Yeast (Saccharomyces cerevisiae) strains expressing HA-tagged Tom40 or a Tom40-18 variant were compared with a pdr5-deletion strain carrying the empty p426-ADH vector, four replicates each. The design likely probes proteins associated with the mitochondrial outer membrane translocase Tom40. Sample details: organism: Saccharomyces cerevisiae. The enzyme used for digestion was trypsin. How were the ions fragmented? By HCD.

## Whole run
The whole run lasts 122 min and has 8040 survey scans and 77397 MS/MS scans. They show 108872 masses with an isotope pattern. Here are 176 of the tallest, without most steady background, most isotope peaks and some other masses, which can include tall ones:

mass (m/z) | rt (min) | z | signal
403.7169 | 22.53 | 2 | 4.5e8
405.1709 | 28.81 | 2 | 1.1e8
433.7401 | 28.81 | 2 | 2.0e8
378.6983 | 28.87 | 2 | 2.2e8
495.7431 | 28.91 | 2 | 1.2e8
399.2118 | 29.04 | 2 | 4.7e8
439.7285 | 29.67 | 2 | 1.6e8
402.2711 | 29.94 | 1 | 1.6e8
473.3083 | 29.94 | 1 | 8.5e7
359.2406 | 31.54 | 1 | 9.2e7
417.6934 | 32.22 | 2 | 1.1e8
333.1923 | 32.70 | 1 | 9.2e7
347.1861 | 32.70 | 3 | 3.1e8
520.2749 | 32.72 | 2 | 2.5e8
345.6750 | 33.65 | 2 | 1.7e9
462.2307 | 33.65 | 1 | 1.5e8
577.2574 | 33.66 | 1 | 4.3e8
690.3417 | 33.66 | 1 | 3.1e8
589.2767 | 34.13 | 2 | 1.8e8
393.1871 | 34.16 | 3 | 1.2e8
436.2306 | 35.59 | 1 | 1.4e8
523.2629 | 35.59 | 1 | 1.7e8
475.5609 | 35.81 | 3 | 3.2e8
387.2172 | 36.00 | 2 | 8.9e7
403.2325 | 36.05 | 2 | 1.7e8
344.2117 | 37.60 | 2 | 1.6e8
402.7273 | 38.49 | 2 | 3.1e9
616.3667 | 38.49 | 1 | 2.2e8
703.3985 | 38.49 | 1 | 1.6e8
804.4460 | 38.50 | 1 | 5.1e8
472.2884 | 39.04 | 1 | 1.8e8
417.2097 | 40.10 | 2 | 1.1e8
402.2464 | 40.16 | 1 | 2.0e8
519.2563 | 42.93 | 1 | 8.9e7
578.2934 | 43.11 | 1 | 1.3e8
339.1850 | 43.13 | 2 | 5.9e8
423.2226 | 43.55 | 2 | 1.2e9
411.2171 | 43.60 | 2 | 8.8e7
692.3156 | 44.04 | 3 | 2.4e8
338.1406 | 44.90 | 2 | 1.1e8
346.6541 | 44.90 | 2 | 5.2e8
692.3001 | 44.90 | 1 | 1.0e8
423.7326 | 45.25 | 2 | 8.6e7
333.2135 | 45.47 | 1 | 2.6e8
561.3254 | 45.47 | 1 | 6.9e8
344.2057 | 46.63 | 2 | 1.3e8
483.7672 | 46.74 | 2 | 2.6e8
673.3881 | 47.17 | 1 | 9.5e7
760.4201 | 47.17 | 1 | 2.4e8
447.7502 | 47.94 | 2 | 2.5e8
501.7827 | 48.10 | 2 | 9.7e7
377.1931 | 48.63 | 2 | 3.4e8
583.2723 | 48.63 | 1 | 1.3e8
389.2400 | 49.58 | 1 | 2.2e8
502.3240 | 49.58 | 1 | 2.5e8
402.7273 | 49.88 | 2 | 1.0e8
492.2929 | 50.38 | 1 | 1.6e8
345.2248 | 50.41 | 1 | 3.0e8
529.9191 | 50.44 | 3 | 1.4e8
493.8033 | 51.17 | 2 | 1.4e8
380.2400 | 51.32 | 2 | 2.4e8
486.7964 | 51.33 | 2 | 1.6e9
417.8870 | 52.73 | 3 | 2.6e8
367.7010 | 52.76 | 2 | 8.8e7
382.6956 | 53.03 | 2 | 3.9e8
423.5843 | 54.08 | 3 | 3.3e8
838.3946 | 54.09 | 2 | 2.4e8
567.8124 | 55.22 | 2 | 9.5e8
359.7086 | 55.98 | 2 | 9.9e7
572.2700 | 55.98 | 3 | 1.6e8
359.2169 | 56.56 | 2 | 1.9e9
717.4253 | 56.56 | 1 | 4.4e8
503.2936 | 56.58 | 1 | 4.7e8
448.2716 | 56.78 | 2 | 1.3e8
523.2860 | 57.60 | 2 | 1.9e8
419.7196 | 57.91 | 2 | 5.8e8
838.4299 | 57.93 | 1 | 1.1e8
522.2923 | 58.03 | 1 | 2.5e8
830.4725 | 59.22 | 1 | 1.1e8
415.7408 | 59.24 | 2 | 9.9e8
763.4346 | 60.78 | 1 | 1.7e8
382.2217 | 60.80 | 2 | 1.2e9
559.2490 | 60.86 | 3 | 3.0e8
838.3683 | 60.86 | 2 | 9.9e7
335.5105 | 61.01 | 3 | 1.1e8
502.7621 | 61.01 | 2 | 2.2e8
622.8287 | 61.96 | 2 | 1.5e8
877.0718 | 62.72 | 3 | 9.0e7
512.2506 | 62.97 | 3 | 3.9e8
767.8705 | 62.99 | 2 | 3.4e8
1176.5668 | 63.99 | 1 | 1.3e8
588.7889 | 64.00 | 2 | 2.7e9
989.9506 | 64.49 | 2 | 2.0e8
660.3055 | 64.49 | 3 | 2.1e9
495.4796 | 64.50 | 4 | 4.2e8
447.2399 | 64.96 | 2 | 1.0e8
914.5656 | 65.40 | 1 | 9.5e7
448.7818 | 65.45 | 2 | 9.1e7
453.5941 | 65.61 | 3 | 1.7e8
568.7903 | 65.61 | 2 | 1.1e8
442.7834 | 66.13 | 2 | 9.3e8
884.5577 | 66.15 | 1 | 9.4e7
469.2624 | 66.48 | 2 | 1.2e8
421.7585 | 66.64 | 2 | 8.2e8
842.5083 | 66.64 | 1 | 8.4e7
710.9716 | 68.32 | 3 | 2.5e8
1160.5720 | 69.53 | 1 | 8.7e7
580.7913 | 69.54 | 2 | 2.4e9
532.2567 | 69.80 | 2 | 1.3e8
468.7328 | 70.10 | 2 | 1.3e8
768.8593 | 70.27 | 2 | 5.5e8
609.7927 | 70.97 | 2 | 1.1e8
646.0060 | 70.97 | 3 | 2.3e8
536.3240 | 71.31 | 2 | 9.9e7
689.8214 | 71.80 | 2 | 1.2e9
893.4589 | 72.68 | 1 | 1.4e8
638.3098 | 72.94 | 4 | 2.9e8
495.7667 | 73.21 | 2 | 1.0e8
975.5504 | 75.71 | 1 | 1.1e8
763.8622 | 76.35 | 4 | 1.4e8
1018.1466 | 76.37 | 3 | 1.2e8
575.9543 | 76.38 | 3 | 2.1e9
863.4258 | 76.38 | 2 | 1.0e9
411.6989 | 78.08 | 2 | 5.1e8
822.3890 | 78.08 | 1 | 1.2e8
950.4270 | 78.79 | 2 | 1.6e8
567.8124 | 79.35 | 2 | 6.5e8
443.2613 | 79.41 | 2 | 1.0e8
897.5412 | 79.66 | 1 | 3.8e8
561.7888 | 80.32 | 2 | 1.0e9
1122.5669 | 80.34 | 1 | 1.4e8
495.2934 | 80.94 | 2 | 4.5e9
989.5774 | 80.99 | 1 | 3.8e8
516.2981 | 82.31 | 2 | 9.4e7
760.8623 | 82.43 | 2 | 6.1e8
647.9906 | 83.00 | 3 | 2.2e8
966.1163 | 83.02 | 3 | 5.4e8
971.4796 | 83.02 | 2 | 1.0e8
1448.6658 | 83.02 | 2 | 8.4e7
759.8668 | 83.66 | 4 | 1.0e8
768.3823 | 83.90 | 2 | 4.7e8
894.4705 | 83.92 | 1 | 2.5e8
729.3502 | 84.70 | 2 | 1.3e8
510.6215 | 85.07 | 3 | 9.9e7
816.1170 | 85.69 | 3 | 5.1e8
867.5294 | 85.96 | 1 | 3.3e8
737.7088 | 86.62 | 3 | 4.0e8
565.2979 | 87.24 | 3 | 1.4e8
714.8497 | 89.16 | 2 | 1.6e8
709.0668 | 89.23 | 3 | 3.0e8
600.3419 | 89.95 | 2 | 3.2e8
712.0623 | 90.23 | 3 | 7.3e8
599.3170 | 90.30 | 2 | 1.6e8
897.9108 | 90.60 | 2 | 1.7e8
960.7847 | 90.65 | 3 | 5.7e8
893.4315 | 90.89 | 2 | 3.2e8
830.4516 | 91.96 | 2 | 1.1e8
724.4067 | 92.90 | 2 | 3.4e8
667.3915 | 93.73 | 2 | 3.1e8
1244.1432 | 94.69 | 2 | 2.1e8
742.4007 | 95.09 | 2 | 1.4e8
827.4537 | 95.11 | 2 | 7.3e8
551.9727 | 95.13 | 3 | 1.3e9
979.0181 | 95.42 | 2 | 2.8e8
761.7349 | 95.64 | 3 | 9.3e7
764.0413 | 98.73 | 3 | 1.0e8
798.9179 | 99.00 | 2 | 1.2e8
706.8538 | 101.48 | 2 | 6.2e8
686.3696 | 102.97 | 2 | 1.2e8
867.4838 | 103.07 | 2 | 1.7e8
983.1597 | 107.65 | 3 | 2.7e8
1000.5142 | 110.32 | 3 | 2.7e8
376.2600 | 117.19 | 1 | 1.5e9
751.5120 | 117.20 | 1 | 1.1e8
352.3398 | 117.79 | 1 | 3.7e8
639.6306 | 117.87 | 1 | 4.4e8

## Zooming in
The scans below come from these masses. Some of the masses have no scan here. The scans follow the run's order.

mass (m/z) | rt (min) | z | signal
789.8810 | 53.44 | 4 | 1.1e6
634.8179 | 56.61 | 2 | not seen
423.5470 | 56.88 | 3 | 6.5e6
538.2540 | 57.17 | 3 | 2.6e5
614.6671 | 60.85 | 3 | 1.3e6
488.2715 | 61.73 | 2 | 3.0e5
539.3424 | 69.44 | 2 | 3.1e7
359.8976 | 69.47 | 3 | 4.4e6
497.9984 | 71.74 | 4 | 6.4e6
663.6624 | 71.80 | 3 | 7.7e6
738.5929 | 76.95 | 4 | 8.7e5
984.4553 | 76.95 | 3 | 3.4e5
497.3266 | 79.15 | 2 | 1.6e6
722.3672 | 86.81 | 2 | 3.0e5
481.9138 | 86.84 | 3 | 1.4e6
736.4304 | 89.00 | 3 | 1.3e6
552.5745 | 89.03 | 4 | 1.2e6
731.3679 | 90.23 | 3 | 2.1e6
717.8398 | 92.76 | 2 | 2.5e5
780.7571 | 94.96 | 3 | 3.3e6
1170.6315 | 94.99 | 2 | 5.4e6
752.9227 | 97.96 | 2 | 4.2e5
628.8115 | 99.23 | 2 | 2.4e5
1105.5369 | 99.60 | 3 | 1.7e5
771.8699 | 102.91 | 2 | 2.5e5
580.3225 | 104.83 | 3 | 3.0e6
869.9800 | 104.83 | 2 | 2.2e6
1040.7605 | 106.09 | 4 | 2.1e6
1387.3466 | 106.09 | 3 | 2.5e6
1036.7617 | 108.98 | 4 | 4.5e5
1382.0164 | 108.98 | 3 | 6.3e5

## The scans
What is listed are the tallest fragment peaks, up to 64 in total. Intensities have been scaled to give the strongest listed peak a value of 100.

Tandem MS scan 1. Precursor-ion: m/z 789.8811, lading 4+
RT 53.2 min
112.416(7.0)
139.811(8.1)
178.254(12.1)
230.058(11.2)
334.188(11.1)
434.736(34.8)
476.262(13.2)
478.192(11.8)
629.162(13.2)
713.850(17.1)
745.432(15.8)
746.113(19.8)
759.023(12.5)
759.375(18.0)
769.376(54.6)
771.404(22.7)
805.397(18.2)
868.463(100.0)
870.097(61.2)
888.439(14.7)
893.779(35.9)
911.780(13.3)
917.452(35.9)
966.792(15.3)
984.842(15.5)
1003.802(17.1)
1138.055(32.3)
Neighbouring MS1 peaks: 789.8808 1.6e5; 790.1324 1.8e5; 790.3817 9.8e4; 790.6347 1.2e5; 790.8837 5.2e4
Proposed peptide: ASTM[Oxidation]AAPVHPQQQQQPNAYSHPPAAGAQTR
Confidence: 0.60
Peak annotations: 334.19 is int. PVH; 434.74 is y9++; 478.19 is b5; 759.02 is y21+++; 769.38 is y15++; 771.40 is y8; 868.46 is y9; 870.10 is y24+++; 888.44 is y17-H2O++; 893.78 is y25+++; 917.45 is y26+++; 1138.06 is y21++

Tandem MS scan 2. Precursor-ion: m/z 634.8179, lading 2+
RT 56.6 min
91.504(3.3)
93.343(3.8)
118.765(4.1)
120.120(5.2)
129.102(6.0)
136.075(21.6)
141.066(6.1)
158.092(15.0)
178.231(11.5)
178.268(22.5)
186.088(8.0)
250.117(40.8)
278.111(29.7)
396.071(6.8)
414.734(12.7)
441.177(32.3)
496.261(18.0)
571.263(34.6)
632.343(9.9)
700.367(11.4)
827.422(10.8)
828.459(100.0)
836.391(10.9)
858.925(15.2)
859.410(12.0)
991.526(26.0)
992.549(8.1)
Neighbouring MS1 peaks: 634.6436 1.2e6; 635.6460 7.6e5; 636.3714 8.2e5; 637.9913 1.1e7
Proposed peptide: NYYPVEEARK
Confidence: 0.90
Peak annotations: 129.10 is y1-H2O; 136.08 is imm Y; 250.12 is a2; 278.11 is b2; 414.73 is y7++; 441.18 is b3; 496.26 is y8++; 632.34 is y5; 828.46 is y7; 991.53 is y8

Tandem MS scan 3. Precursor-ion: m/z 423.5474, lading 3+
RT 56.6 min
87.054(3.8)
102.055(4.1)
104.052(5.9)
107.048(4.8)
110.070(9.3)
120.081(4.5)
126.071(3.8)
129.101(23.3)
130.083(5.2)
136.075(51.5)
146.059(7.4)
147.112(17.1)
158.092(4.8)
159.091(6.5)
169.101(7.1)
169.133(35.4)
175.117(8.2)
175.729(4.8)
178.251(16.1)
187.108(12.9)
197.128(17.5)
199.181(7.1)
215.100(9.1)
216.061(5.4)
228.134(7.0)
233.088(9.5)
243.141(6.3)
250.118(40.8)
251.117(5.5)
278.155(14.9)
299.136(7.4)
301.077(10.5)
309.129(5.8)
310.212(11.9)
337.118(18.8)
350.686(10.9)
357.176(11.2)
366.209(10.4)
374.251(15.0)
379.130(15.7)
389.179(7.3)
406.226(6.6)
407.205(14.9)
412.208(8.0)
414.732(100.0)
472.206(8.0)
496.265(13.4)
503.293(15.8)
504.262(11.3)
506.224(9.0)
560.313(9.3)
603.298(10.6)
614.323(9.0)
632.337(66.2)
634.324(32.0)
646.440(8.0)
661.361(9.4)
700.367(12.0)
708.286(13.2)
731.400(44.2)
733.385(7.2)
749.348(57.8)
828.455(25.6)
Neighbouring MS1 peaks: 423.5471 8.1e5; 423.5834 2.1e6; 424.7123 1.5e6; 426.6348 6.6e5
The same neutral mass as scan 2, at another charge and at about the same time. Recurring here: that scan's y5, y7, y7++ and y8++.
Proposed peptide: NYYPVEEARK
Confidence: 0.99
Peak annotations: 87.05 is a1; 102.06 is imm E; 129.10 is y1-H2O; 136.08 is imm Y; 147.11 is y1; 169.13 is int. PV-CO; 197.13 is int. PV; 243.14 is y4-H2O++; 250.12 is a2; 366.21 is y6++; 374.25 is y3; 406.23 is y7-NH3++; 414.73 is y7++; 496.27 is y8++; 503.29 is y4; 614.32 is y5-H2O; 632.34 is y5; 731.40 is y6; 828.46 is y7

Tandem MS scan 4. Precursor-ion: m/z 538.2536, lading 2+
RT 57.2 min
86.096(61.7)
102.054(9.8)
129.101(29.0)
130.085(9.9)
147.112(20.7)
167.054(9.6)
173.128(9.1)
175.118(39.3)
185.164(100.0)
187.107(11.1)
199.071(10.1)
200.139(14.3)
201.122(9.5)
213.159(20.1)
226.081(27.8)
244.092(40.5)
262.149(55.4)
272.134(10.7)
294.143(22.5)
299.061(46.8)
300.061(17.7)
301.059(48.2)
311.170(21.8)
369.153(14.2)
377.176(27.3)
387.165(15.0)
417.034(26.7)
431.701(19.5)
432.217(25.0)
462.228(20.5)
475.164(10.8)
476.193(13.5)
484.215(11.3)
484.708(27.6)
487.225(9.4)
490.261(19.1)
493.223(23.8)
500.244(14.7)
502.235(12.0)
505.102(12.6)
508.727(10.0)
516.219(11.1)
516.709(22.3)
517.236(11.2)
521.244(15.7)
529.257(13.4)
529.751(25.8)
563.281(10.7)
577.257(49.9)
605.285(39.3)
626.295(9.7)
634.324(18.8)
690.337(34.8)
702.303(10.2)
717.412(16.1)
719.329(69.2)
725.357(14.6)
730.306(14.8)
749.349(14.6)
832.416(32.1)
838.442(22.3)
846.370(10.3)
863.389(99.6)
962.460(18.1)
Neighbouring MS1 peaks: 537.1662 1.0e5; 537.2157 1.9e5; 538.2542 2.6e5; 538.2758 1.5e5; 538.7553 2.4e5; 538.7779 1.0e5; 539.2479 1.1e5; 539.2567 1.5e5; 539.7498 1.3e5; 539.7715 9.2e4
Proposed peptide: ENINDIDSR
Confidence: 0.99
Peak annotations: 86.10 is imm L/I; 102.05 is a1; 175.12 is y1; 226.08 is b2-H2O; 244.09 is b2; 262.15 is y2; 294.14 is y5-H2O++; 377.18 is y3; 490.26 is y4; 605.29 is y5; 702.30 is y6-NH3; 719.33 is y6; 832.42 is y7

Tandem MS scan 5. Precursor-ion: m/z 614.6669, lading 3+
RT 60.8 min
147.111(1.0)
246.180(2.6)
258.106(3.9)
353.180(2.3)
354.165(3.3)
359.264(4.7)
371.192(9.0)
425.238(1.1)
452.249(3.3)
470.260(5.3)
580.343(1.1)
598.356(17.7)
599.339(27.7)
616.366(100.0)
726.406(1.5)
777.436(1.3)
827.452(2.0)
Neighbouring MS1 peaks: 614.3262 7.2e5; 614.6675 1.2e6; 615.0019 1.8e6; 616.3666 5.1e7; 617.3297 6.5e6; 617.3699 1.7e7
Proposed peptide: DAALVVAEAVADKAELEK
Confidence: 0.90
Peak annotations: 147.11 is y1; 258.11 is b3; 353.18 is b4-H2O; 371.19 is b4; 452.25 is y8++; 470.26 is b5

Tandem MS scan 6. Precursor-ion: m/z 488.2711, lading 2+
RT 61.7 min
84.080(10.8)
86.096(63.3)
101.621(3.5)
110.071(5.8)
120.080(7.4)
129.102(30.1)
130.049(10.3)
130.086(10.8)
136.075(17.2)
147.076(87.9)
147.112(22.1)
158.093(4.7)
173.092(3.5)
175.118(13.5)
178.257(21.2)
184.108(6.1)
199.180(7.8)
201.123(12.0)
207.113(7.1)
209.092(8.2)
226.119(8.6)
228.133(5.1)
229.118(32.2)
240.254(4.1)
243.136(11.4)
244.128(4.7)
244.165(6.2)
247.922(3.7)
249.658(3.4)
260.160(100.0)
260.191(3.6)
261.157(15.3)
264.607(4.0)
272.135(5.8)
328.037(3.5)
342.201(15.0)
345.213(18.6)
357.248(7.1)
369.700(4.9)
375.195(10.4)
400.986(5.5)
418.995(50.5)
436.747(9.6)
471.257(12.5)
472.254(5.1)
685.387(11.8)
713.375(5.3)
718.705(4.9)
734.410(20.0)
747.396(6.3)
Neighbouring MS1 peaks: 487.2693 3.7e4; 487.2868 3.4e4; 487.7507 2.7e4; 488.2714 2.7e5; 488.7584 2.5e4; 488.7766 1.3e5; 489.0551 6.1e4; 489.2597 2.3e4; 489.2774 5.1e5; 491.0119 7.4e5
Proposed peptide: unidentified

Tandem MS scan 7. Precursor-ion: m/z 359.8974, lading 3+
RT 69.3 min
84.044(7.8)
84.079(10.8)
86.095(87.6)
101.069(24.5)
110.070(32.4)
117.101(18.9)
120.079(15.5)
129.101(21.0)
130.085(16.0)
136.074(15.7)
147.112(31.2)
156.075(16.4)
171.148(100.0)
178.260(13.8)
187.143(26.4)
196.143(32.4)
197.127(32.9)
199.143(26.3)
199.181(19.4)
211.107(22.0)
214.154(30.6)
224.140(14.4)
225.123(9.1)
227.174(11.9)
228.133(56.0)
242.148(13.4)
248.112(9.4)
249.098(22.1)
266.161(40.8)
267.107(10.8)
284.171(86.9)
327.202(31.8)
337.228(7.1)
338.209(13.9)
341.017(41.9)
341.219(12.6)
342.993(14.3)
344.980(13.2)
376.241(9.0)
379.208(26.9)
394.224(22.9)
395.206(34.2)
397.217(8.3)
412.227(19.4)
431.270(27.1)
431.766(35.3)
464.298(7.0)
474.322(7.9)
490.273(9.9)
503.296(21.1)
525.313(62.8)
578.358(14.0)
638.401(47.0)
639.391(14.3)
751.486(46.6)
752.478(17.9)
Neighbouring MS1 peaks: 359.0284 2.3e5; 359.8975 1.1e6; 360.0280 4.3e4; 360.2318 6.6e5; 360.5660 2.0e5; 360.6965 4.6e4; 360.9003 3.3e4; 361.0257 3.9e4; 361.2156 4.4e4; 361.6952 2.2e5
Proposed peptide: VVQLILQHK
Confidence: 0.99
Peak annotations: 84.04 is imm Q-NH3; 84.08 is imm K-NH3; 86.10 is imm L/I; 101.07 is imm Q; 110.07 is imm H; 129.10 is y1-H2O; 130.09 is y1-NH3; 147.11 is y1; 171.15 is a2; 199.14 is b2; 199.18 is int. LI-CO; 214.15 is int. QL-CO; 227.17 is int. LI; 228.13 is int. VQ; 242.15 is int. QL; 266.16 is y2-H2O; 284.17 is y2; 327.20 is b3; 341.22 is int. VQL; 376.24 is y6++; 379.21 is int. LQH; 395.21 is y3-NH3; 412.23 is y3; 431.77 is y7-NH3++; 525.31 is y4; 638.40 is y5; 751.49 is y6

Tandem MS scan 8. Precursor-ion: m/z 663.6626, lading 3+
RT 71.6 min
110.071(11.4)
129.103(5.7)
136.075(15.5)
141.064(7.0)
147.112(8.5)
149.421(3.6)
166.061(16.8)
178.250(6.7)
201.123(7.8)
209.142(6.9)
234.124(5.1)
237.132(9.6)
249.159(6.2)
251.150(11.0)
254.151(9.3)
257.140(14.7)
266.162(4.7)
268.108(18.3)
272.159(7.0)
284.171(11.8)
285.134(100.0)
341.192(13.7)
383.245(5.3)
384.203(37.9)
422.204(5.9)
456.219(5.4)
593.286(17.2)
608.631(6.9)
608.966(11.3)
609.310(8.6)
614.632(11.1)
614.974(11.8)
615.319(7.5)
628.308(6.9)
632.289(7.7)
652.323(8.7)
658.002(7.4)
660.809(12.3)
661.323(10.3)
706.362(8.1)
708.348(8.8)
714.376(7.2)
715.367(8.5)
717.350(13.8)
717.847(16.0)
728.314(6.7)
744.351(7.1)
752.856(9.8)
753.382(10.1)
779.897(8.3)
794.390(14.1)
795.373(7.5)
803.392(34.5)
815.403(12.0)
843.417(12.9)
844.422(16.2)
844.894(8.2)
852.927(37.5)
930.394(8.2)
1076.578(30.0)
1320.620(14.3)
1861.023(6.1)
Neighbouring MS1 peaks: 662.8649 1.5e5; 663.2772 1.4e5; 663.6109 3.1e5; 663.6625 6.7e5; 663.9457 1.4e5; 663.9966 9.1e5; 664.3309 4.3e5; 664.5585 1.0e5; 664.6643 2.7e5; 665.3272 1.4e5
Proposed peptide: FHVTALGGTFDHIHDGHK
Confidence: 0.99
Peak annotations: 110.07 is imm H; 129.10 is y1-H2O; 147.11 is y1; 201.12 is int. VT; 234.12 is b4-H2O++; 237.13 is int. HV; 251.15 is int. HI; 254.15 is int. VTA-H2O; 257.14 is a2; 266.16 is y2-H2O; 272.16 is int. VTA; 284.17 is y2; 285.13 is b2; 341.19 is y3; 384.20 is b3; 456.22 is y4; 593.29 is y5; 632.29 is y11++; 660.81 is y12++; 706.36 is y6; 708.35 is y13-H2O++; 717.35 is y13++; 717.85 is y13++ iso1; 744.35 is y14-NH3++; 794.39 is y15-H2O++; 803.39 is y15++; 843.42 is y7; 844.42 is y16-NH3++; 852.93 is y16++; 1320.62 is y12

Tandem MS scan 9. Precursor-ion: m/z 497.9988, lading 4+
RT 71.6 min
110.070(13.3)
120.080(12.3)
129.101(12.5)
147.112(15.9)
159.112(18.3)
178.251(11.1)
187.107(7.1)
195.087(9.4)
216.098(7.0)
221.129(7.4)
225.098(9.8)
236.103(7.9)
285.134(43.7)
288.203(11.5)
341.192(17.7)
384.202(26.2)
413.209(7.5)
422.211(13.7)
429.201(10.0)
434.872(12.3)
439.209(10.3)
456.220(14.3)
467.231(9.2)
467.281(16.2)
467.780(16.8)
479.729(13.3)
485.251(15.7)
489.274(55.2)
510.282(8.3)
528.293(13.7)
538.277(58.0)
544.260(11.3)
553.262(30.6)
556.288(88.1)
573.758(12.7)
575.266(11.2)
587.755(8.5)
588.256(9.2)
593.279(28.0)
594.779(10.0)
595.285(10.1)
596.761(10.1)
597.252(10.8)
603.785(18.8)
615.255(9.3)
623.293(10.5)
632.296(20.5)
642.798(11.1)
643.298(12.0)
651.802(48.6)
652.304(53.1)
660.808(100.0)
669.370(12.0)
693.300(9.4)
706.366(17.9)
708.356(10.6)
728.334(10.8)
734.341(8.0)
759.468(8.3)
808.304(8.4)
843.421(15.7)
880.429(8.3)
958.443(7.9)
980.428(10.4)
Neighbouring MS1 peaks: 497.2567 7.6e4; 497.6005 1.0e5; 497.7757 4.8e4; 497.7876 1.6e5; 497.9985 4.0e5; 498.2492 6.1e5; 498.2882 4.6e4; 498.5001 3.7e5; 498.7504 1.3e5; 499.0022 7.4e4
Same neutral mass as scan 8, in a different charge state and at about the same time. Shared peaks include that scan's y1, y3, y4, y5, y6, y7, y11++ and y12++.
Proposed peptide: FHVTALGGTFDHIHDGHK
Confidence: 0.99
Peak annotations: 110.07 is imm H; 120.08 is imm F; 129.10 is y1-H2O; 147.11 is y1; 195.09 is int. GH; 216.10 is int. GGT; 285.13 is b2; 341.19 is y3; 384.20 is b3; 413.21 is y7-H2O++; 422.21 is y7++; 456.22 is y4; 479.73 is y8++; 485.25 is b4; 528.29 is a5; 538.28 is b5-H2O; 544.26 is y9-H2O++; 553.26 is y9++; 556.29 is b5; 575.27 is y5-H2O; 593.28 is y5; 594.78 is y10-H2O++; 595.29 is y10-H2O++ iso1; 603.79 is y10++; 623.29 is y11-H2O++; 632.30 is y11++; 651.80 is y12-H2O++; 652.30 is y12-H2O++ iso1; 660.81 is y12++; 669.37 is b6; 706.37 is y6; 843.42 is y7; 958.44 is y8

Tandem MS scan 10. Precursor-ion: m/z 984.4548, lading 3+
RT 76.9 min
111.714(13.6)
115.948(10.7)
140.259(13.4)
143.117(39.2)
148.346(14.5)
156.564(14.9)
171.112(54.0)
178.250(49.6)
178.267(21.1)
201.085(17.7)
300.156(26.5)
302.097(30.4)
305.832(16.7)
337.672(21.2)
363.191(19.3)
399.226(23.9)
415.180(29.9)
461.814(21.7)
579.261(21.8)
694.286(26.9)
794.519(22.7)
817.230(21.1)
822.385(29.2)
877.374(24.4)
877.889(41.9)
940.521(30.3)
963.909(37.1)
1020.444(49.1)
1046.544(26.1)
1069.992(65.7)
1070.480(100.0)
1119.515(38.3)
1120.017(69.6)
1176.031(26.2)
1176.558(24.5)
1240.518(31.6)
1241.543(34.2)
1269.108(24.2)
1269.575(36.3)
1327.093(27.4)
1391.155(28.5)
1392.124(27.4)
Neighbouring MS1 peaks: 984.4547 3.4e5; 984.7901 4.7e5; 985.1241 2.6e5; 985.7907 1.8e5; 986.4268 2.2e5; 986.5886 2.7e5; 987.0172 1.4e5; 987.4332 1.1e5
Proposed peptide: VAEDGELVVLAEEDNKSSEDKDTDESK
Confidence: 0.90
Peak annotations: 143.12 is a2; 171.11 is b2; 300.16 is b3; 302.10 is int. EDG; 363.19 is y3; 399.23 is int. GELV; 415.18 is b4; 579.26 is y5; 694.29 is y6; 822.39 is y7; 963.91 is y17++; 1020.44 is y18++; 1069.99 is y19++; 1119.52 is y20++; 1120.02 is y20++ iso1; 1240.52 is y11; 1269.11 is y23++

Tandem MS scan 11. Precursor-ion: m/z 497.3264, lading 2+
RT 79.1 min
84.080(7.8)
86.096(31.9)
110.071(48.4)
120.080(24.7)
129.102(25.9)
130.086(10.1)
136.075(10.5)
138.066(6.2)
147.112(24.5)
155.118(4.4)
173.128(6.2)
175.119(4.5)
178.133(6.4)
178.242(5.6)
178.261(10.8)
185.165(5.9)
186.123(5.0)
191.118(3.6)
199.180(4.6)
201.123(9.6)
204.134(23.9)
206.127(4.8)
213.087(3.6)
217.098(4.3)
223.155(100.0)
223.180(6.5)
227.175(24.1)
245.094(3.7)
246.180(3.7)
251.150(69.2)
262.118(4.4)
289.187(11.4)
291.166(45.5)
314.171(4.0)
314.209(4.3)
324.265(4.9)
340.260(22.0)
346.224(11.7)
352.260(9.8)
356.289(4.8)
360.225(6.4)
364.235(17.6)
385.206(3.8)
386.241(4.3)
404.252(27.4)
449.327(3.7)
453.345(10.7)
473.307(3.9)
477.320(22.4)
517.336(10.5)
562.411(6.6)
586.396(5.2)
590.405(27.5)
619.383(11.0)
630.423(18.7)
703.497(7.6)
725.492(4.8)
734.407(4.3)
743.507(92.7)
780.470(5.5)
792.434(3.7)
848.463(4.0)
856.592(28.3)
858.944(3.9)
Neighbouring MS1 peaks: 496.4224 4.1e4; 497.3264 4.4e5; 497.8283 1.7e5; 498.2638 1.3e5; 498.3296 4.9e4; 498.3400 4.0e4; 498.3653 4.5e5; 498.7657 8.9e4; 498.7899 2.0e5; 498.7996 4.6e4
Proposed peptide: HIILILSGK
Confidence: 0.99
Peak annotations: 84.08 is imm K-NH3; 86.10 is imm L/I; 110.07 is imm H; 129.10 is y1-H2O; 130.09 is y1-NH3; 147.11 is y1; 173.13 is int. LS-CO; 186.12 is y2-H2O; 199.18 is int. II-CO; 201.12 is int. LS; 204.13 is y2; 223.16 is a2; 227.18 is int. II; 251.15 is b2; 291.17 is y3; 314.21 is int. ILS; 340.26 is int. IIL; 346.22 is b3-H2O; 364.24 is b3; 386.24 is y4-H2O; 404.25 is y4; 449.33 is a4; 453.35 is int. IILI; 477.32 is b4; 517.34 is y5; 562.41 is a5; 590.41 is b5; 630.42 is y6; 703.50 is b6; 725.49 is y7-H2O; 743.51 is y7; 856.59 is y8

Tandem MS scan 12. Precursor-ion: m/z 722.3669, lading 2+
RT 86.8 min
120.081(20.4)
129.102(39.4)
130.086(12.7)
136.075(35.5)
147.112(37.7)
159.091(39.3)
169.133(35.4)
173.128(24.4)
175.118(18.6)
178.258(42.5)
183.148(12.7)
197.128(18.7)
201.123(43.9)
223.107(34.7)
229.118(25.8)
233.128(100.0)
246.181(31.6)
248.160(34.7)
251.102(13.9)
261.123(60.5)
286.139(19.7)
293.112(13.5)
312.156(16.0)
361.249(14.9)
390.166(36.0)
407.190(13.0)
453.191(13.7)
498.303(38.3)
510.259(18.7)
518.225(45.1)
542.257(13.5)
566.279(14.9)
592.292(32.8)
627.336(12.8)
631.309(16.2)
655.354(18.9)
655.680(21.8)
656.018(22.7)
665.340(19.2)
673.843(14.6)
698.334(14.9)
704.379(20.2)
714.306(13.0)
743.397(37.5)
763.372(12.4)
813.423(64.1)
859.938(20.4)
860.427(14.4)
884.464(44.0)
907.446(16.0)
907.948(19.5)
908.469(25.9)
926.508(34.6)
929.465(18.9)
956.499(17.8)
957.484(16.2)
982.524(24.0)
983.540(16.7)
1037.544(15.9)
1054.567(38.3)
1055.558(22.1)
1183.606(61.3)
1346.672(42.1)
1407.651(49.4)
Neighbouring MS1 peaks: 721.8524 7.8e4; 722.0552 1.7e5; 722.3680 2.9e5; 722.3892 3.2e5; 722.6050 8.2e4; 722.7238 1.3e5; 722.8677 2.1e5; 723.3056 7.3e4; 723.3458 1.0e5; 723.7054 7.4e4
Proposed peptide: PYEQIWEHLTK
Confidence: 0.99
Peak annotations: 129.10 is y1-H2O; 130.09 is y1-NH3; 136.08 is imm Y; 147.11 is y1; 159.09 is imm W; 233.13 is a2; 248.16 is y2; 261.12 is b2; 293.11 is int. YE; 361.25 is y3; 390.17 is b3; 453.19 is int. WEH; 498.30 is y4; 518.23 is b4; 631.31 is b5; 673.84 is y10++; 813.42 is y6; 926.51 is y7; 1037.54 is y8-NH3; 1054.57 is y8; 1183.61 is y9; 1346.67 is y10

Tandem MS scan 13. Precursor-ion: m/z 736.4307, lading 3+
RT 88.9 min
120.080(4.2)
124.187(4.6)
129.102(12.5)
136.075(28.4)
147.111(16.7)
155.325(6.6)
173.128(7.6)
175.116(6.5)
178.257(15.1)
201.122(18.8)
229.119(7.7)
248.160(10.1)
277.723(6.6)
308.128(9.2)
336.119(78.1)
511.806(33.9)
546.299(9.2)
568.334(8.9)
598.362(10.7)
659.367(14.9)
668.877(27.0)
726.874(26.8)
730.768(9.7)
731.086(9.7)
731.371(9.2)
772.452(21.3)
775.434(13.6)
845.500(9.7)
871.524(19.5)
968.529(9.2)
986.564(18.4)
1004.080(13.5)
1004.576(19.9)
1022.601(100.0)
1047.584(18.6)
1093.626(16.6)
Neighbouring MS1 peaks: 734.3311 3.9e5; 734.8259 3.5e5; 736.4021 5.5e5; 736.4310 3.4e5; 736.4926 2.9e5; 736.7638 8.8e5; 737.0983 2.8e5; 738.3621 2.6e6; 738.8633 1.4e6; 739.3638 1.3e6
Proposed peptide: ISLQRPLGLDKDVLLQAAEK
Confidence: 0.90
Peak annotations: 129.10 is y1-H2O; 147.11 is y1; 173.13 is a2; 201.12 is b2; 598.36 is b5; 659.37 is y6; 668.88 is b12++; 772.45 is y7; 871.52 is y8; 968.53 is y9-H2O; 1004.08 is y18++; 1004.58 is y18++ iso1; 1047.58 is y19++; 1093.63 is b10

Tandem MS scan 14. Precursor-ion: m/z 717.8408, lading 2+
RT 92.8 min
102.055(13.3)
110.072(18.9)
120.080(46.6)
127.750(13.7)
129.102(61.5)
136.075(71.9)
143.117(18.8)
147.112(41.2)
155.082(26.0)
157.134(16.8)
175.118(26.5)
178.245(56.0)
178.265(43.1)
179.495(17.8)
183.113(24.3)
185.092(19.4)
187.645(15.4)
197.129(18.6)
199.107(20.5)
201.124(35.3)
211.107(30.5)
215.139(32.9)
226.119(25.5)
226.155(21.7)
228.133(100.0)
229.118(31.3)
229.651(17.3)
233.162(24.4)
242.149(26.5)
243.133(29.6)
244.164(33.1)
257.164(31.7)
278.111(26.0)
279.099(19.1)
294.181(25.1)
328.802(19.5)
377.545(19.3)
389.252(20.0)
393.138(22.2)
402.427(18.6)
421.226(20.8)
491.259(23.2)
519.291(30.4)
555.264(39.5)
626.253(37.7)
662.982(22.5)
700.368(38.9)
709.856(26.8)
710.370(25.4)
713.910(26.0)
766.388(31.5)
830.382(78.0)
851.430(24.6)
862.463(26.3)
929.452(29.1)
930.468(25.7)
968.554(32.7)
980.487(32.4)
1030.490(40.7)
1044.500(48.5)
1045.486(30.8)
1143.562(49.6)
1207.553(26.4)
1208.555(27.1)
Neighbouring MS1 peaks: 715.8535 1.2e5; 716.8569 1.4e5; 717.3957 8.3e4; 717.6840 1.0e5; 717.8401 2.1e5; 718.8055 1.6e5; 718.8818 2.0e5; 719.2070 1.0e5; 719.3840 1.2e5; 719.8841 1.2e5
Proposed peptide: INYDVFQFM[Oxidation]NK
Confidence: 0.99
Peak annotations: 120.08 is imm F; 129.10 is y1-H2O; 136.08 is imm Y; 147.11 is y1; 211.11 is b2-NH3; 228.13 is b2; 393.14 is int. NYD; 491.26 is y4-CH4SO; 555.26 is y4; 766.39 is y6-CH4SO; 830.38 is y6; 929.45 is y7; 980.49 is y8-CH4SO; 1044.50 is y8; 1207.55 is y9; 1208.56 is y9 iso1

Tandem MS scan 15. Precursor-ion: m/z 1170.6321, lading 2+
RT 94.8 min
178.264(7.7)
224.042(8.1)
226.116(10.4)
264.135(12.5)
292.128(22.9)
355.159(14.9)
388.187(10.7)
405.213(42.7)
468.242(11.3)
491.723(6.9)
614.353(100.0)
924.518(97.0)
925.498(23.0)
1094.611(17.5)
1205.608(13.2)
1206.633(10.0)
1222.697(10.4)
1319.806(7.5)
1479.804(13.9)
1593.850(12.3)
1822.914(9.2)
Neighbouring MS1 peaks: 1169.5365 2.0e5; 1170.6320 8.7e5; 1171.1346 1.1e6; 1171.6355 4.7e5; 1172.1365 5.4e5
Proposed peptide: QYLITQNGSIQGLPNVPQELK
Confidence: 0.90
Peak annotations: 226.12 is int. PQ; 264.14 is a2; 292.13 is b2; 355.16 is int. PQE; 388.19 is b3-NH3; 405.21 is b3; 468.24 is int. PQEL; 614.35 is y5; 924.52 is y8; 1094.61 is y10; 1222.70 is y11; 1479.80 is y14; 1593.85 is y15

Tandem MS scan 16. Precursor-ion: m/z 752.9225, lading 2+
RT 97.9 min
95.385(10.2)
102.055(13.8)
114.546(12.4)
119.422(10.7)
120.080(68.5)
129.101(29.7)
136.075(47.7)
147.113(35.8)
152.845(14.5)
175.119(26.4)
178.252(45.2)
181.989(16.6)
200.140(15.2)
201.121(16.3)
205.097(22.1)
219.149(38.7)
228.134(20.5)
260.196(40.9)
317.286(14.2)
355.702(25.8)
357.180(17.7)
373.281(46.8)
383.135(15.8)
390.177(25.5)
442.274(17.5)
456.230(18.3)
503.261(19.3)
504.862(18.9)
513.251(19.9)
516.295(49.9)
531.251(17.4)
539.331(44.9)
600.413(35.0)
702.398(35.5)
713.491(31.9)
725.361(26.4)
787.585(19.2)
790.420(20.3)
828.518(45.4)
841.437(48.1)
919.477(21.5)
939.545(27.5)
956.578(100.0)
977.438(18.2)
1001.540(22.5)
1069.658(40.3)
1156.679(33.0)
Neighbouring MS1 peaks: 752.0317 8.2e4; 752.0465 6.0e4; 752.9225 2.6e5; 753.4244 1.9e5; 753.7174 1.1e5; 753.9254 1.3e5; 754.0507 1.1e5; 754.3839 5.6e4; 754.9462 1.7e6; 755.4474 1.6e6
Proposed peptide: FGSGSIQDIQVILK
Confidence: 0.99
Peak annotations: 120.08 is imm F; 129.10 is y1-H2O; 147.11 is y1; 205.10 is b2; 260.20 is y2; 373.28 is y3; 531.25 is b6-H2O; 600.41 is y5; 713.49 is y6; 828.52 is y7; 939.55 is y8-NH3; 956.58 is y8; 1069.66 is y9

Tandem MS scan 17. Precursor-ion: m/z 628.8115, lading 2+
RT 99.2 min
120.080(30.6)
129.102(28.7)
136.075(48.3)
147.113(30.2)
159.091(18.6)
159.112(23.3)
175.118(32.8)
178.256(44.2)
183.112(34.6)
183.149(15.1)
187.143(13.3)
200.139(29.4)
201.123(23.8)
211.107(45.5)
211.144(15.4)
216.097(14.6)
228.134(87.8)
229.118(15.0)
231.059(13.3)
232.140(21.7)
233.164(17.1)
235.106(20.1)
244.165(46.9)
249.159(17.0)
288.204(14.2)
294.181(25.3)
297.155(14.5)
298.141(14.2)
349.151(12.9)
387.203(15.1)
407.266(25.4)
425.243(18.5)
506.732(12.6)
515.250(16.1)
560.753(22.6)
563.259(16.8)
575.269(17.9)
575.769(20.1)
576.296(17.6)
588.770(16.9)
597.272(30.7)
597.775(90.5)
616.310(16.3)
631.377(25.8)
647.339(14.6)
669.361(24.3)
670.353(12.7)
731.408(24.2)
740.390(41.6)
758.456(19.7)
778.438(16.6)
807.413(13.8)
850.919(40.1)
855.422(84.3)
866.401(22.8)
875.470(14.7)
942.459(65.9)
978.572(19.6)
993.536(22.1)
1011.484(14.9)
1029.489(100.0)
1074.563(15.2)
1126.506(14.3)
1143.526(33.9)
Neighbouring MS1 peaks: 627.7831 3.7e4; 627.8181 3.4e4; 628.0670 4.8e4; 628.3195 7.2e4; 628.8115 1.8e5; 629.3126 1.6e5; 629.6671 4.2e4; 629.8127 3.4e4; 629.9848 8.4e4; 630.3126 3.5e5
Proposed peptide: LNSSN[Deamidated]AFDIFK
Confidence: 0.99
Peak annotations: 120.08 is imm F; 129.10 is y1-H2O; 147.11 is y1; 200.14 is a2; 201.12 is int. DI-CO; 211.11 is b2-NH3; 228.13 is b2; 229.12 is int. DI; 294.18 is y2; 297.16 is b3-H2O; 298.14 is b3-NH3; 407.27 is y3; 506.73 is y9-NH3++; 515.25 is y9++; 563.26 is y10-H2O++; 669.36 is y5; 740.39 is y6; 855.42 is y7; 942.46 is y8; 1011.48 is y9-H2O; 1029.49 is y9; 1126.51 is y10-NH3; 1143.53 is y10

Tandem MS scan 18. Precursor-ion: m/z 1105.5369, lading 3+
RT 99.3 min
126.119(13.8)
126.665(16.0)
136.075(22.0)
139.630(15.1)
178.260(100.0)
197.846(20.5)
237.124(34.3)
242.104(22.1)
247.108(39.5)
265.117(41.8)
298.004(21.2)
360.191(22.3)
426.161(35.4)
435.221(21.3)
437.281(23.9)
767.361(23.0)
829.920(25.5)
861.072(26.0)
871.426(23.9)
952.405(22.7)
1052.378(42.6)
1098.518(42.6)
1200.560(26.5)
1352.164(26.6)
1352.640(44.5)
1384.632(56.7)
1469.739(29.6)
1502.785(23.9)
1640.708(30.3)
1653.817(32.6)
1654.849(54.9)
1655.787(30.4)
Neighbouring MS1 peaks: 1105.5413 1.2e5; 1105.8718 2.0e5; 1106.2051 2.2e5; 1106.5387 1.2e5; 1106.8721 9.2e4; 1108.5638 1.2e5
Proposed peptide: none found

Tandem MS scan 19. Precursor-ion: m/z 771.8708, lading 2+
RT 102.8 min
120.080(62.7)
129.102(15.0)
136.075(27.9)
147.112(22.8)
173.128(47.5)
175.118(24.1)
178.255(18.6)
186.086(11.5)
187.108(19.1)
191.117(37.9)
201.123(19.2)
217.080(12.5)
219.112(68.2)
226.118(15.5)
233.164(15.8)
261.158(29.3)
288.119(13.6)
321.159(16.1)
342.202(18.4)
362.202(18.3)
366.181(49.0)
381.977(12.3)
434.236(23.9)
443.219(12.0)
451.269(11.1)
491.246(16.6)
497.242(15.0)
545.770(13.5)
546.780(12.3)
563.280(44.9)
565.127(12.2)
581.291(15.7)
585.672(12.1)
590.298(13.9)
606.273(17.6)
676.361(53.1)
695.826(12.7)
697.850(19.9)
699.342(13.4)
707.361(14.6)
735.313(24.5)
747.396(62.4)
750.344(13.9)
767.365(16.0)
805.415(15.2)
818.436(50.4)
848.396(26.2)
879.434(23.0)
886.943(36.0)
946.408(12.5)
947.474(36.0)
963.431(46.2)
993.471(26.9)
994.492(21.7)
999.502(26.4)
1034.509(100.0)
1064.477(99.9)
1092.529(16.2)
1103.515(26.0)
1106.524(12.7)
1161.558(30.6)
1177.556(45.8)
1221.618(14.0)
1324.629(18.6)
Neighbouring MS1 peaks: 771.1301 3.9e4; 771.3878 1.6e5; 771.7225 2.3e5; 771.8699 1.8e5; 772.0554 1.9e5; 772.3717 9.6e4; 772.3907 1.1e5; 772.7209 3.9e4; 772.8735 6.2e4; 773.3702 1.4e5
Proposed peptide: FAFLTDLEDETNK
Confidence: 0.99
Peak annotations: 120.08 is imm F; 129.10 is y1-H2O; 147.11 is y1; 191.12 is a2; 219.11 is b2; 261.16 is y2; 362.20 is y3; 366.18 is b3; 491.25 is y4; 606.27 is y5; 735.31 is y6; 848.40 is y7; 946.41 is y8-NH3; 963.43 is y8; 1064.48 is y9; 1177.56 is y10; 1324.63 is y11

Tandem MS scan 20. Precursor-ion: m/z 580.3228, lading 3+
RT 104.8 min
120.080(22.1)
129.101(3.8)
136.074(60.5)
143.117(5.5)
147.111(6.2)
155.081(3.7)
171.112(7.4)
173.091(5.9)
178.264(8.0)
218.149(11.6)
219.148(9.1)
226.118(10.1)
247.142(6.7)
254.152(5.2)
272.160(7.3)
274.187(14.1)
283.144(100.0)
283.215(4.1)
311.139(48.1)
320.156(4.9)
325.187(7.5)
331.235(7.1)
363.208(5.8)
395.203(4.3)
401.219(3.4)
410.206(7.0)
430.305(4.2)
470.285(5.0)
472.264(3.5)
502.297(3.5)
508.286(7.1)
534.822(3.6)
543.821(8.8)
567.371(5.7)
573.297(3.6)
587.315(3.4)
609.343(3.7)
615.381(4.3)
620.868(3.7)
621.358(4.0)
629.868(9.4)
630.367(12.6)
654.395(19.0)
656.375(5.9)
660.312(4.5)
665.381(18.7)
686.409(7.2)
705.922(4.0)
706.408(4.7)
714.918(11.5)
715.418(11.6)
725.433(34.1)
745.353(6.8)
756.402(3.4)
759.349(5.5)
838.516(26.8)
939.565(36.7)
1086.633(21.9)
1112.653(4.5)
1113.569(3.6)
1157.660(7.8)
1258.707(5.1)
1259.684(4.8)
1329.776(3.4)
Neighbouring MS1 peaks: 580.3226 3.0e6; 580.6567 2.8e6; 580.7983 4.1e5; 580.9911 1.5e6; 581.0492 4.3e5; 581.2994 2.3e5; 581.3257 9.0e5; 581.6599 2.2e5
Proposed peptide: YFVATAFTLASHVIAK
Confidence: 0.99
Peak annotations: 120.08 is imm F; 129.10 is y1-H2O; 136.07 is imm Y; 143.12 is int. VA-CO; 147.11 is y1; 155.08 is int. AT-H2O; 171.11 is int. VA; 173.09 is int. AT; 218.15 is y2; 254.15 is int. VAT-H2O; 272.16 is int. VAT; 283.14 is a2; 311.14 is b2; 331.24 is y3; 395.20 is int. ASHV; 410.21 is b3; 430.31 is y4; 470.29 is y9++; 534.82 is y10-H2O++; 543.82 is y10++; 567.37 is y5; 620.87 is y12-H2O++; 621.36 is y12-NH3++; 629.87 is y12++; 630.37 is y12++ iso1; 654.40 is y6; 656.38 is y13-H2O++; 665.38 is y13++; 705.92 is y14-H2O++; 706.41 is y14-NH3++; 714.92 is y14++; 715.42 is y14++ iso1; 725.43 is y7; 838.52 is y8; 939.57 is y9; 1086.63 is y10; 1157.66 is y11; 1258.71 is y12; 1329.78 is y13

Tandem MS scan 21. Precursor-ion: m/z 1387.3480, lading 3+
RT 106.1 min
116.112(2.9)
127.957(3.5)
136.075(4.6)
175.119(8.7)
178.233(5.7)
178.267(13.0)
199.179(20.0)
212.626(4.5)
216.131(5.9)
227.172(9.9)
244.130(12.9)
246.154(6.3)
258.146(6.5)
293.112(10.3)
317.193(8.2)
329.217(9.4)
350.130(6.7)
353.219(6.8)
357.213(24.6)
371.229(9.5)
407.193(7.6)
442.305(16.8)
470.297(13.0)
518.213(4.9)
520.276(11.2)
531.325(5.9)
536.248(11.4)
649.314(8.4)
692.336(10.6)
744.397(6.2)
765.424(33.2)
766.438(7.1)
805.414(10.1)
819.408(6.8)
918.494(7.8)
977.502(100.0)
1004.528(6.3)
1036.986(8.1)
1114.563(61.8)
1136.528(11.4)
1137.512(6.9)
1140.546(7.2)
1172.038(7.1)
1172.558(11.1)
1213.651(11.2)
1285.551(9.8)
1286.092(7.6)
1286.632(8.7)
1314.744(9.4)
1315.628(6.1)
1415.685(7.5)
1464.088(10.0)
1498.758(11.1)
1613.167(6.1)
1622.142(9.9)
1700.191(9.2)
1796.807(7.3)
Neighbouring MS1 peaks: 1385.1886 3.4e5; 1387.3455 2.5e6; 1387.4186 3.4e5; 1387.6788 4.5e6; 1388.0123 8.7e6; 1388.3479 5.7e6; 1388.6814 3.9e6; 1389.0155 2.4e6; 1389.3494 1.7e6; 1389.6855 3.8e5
Proposed peptide: IISGVYEGVTTIELDNLAAETC[+71.0371]AYM[+15.9949]TTVHPDYATLAAR
Confidence: 0.90
Peak annotations: 136.08 is imm Y; 175.12 is y1; 199.18 is a2; 227.17 is b2; 244.13 is int. SGV; 246.15 is y2; 258.15 is int. ISG; 293.11 is int. YE; 317.19 is y3; 353.22 is b4-H2O; 357.21 is int. ISGV; 371.23 is b4; 407.19 is int. SGVY; 442.31 is a5; 470.30 is b5; 531.33 is y5; 744.40 is b7-H2O; 765.42 is y7; 918.49 is b9; 977.50 is y9; 1114.56 is y10; 1136.53 is y20++; 1172.04 is y21++; 1498.76 is y14-CH4SO

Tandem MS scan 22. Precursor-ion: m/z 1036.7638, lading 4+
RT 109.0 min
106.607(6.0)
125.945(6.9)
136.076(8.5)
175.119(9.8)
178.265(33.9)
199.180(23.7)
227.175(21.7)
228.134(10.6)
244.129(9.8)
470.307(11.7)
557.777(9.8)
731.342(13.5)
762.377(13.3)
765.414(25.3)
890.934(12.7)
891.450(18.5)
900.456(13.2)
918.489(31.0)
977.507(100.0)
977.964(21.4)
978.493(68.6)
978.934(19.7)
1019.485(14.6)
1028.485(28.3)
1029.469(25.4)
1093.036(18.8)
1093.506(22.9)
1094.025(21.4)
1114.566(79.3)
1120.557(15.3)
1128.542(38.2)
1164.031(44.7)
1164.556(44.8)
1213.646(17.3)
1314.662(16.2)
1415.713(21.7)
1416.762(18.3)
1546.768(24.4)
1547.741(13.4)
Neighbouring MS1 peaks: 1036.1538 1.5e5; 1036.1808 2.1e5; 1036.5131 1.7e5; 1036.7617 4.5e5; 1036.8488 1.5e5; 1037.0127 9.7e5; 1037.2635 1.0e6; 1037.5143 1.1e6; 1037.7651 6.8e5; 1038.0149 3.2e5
Relative to scan 21, this peptide measures about 16.00 Da lighter. Shared peaks include scan 21's b2, b9, y1, y7, y9 and y10. Moved by the same mass, divided by the ion's charge: that scan's y20++ to 1128.54, y21++ to 1164.03.
Proposed peptide: IISGVYEGVTTIELDNLAAETC[+71.0371]AYMTTVHPDYATLAAR
Confidence: 0.90
Peak annotations: 136.08 is imm Y; 175.12 is y1; 199.18 is a2; 227.18 is b2; 228.13 is int. NL; 244.13 is int. SGV; 557.78 is y10++; 765.41 is y7; 890.93 is y16++; 918.49 is b9; 977.51 is y9; 977.96 is y17++; 1019.49 is y18-H2O++; 1028.49 is y18++; 1114.57 is y10; 1128.54 is y20++; 1164.03 is y21++; 1213.65 is y11; 1314.66 is y12; 1415.71 is y13; 1546.77 is y14

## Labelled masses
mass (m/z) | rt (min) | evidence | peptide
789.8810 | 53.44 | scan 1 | ASTM[Oxidation]AAPVHPQQQQQPNAYSHPPAAGAQTR (uncertain)
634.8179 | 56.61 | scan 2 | NYYPVEEARK
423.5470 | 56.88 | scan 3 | NYYPVEEARK
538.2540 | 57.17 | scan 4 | ENINDIDSR
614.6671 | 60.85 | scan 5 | DAALVVAEAVADKAELEK
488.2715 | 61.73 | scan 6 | unknown
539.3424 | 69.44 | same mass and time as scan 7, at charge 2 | VVQLILQHK
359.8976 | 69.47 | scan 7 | VVQLILQHK
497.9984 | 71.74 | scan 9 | FHVTALGGTFDHIHDGHK
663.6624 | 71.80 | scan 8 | FHVTALGGTFDHIHDGHK
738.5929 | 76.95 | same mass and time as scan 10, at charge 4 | VAEDGELVVLAEEDNKSSEDKDTDESK
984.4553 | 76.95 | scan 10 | VAEDGELVVLAEEDNKSSEDKDTDESK
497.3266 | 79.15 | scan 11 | HIILILSGK
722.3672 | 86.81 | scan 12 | PYEQIWEHLTK
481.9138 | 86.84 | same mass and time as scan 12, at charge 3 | PYEQIWEHLTK
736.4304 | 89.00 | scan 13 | ISLQRPLGLDKDVLLQAAEK
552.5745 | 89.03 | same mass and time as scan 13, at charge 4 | ISLQRPLGLDKDVLLQAAEK
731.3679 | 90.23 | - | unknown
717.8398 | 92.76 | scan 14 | INYDVFQFM[Oxidation]NK
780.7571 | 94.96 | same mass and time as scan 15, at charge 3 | QYLITQNGSIQGLPNVPQELK
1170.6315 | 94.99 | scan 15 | QYLITQNGSIQGLPNVPQELK
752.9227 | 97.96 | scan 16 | FGSGSIQDIQVILK
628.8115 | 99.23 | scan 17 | LNSSN[Deamidated]AFDIFK
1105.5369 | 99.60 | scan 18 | unknown
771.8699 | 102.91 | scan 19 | FAFLTDLEDETNK
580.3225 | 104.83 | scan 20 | YFVATAFTLASHVIAK
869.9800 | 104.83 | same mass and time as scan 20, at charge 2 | YFVATAFTLASHVIAK
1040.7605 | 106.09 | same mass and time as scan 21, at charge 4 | IISGVYEGVTTIELDNLAAETC[+71.0371]AYM[+15.9949]TTVHPDYATLAAR
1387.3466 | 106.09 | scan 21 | IISGVYEGVTTIELDNLAAETC[+71.0371]AYM[+15.9949]TTVHPDYATLAAR
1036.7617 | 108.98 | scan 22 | IISGVYEGVTTIELDNLAAETC[+71.0371]AYMTTVHPDYATLAAR
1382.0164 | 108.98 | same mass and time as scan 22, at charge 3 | IISGVYEGVTTIELDNLAAETC[+71.0371]AYMTTVHPDYATLAAR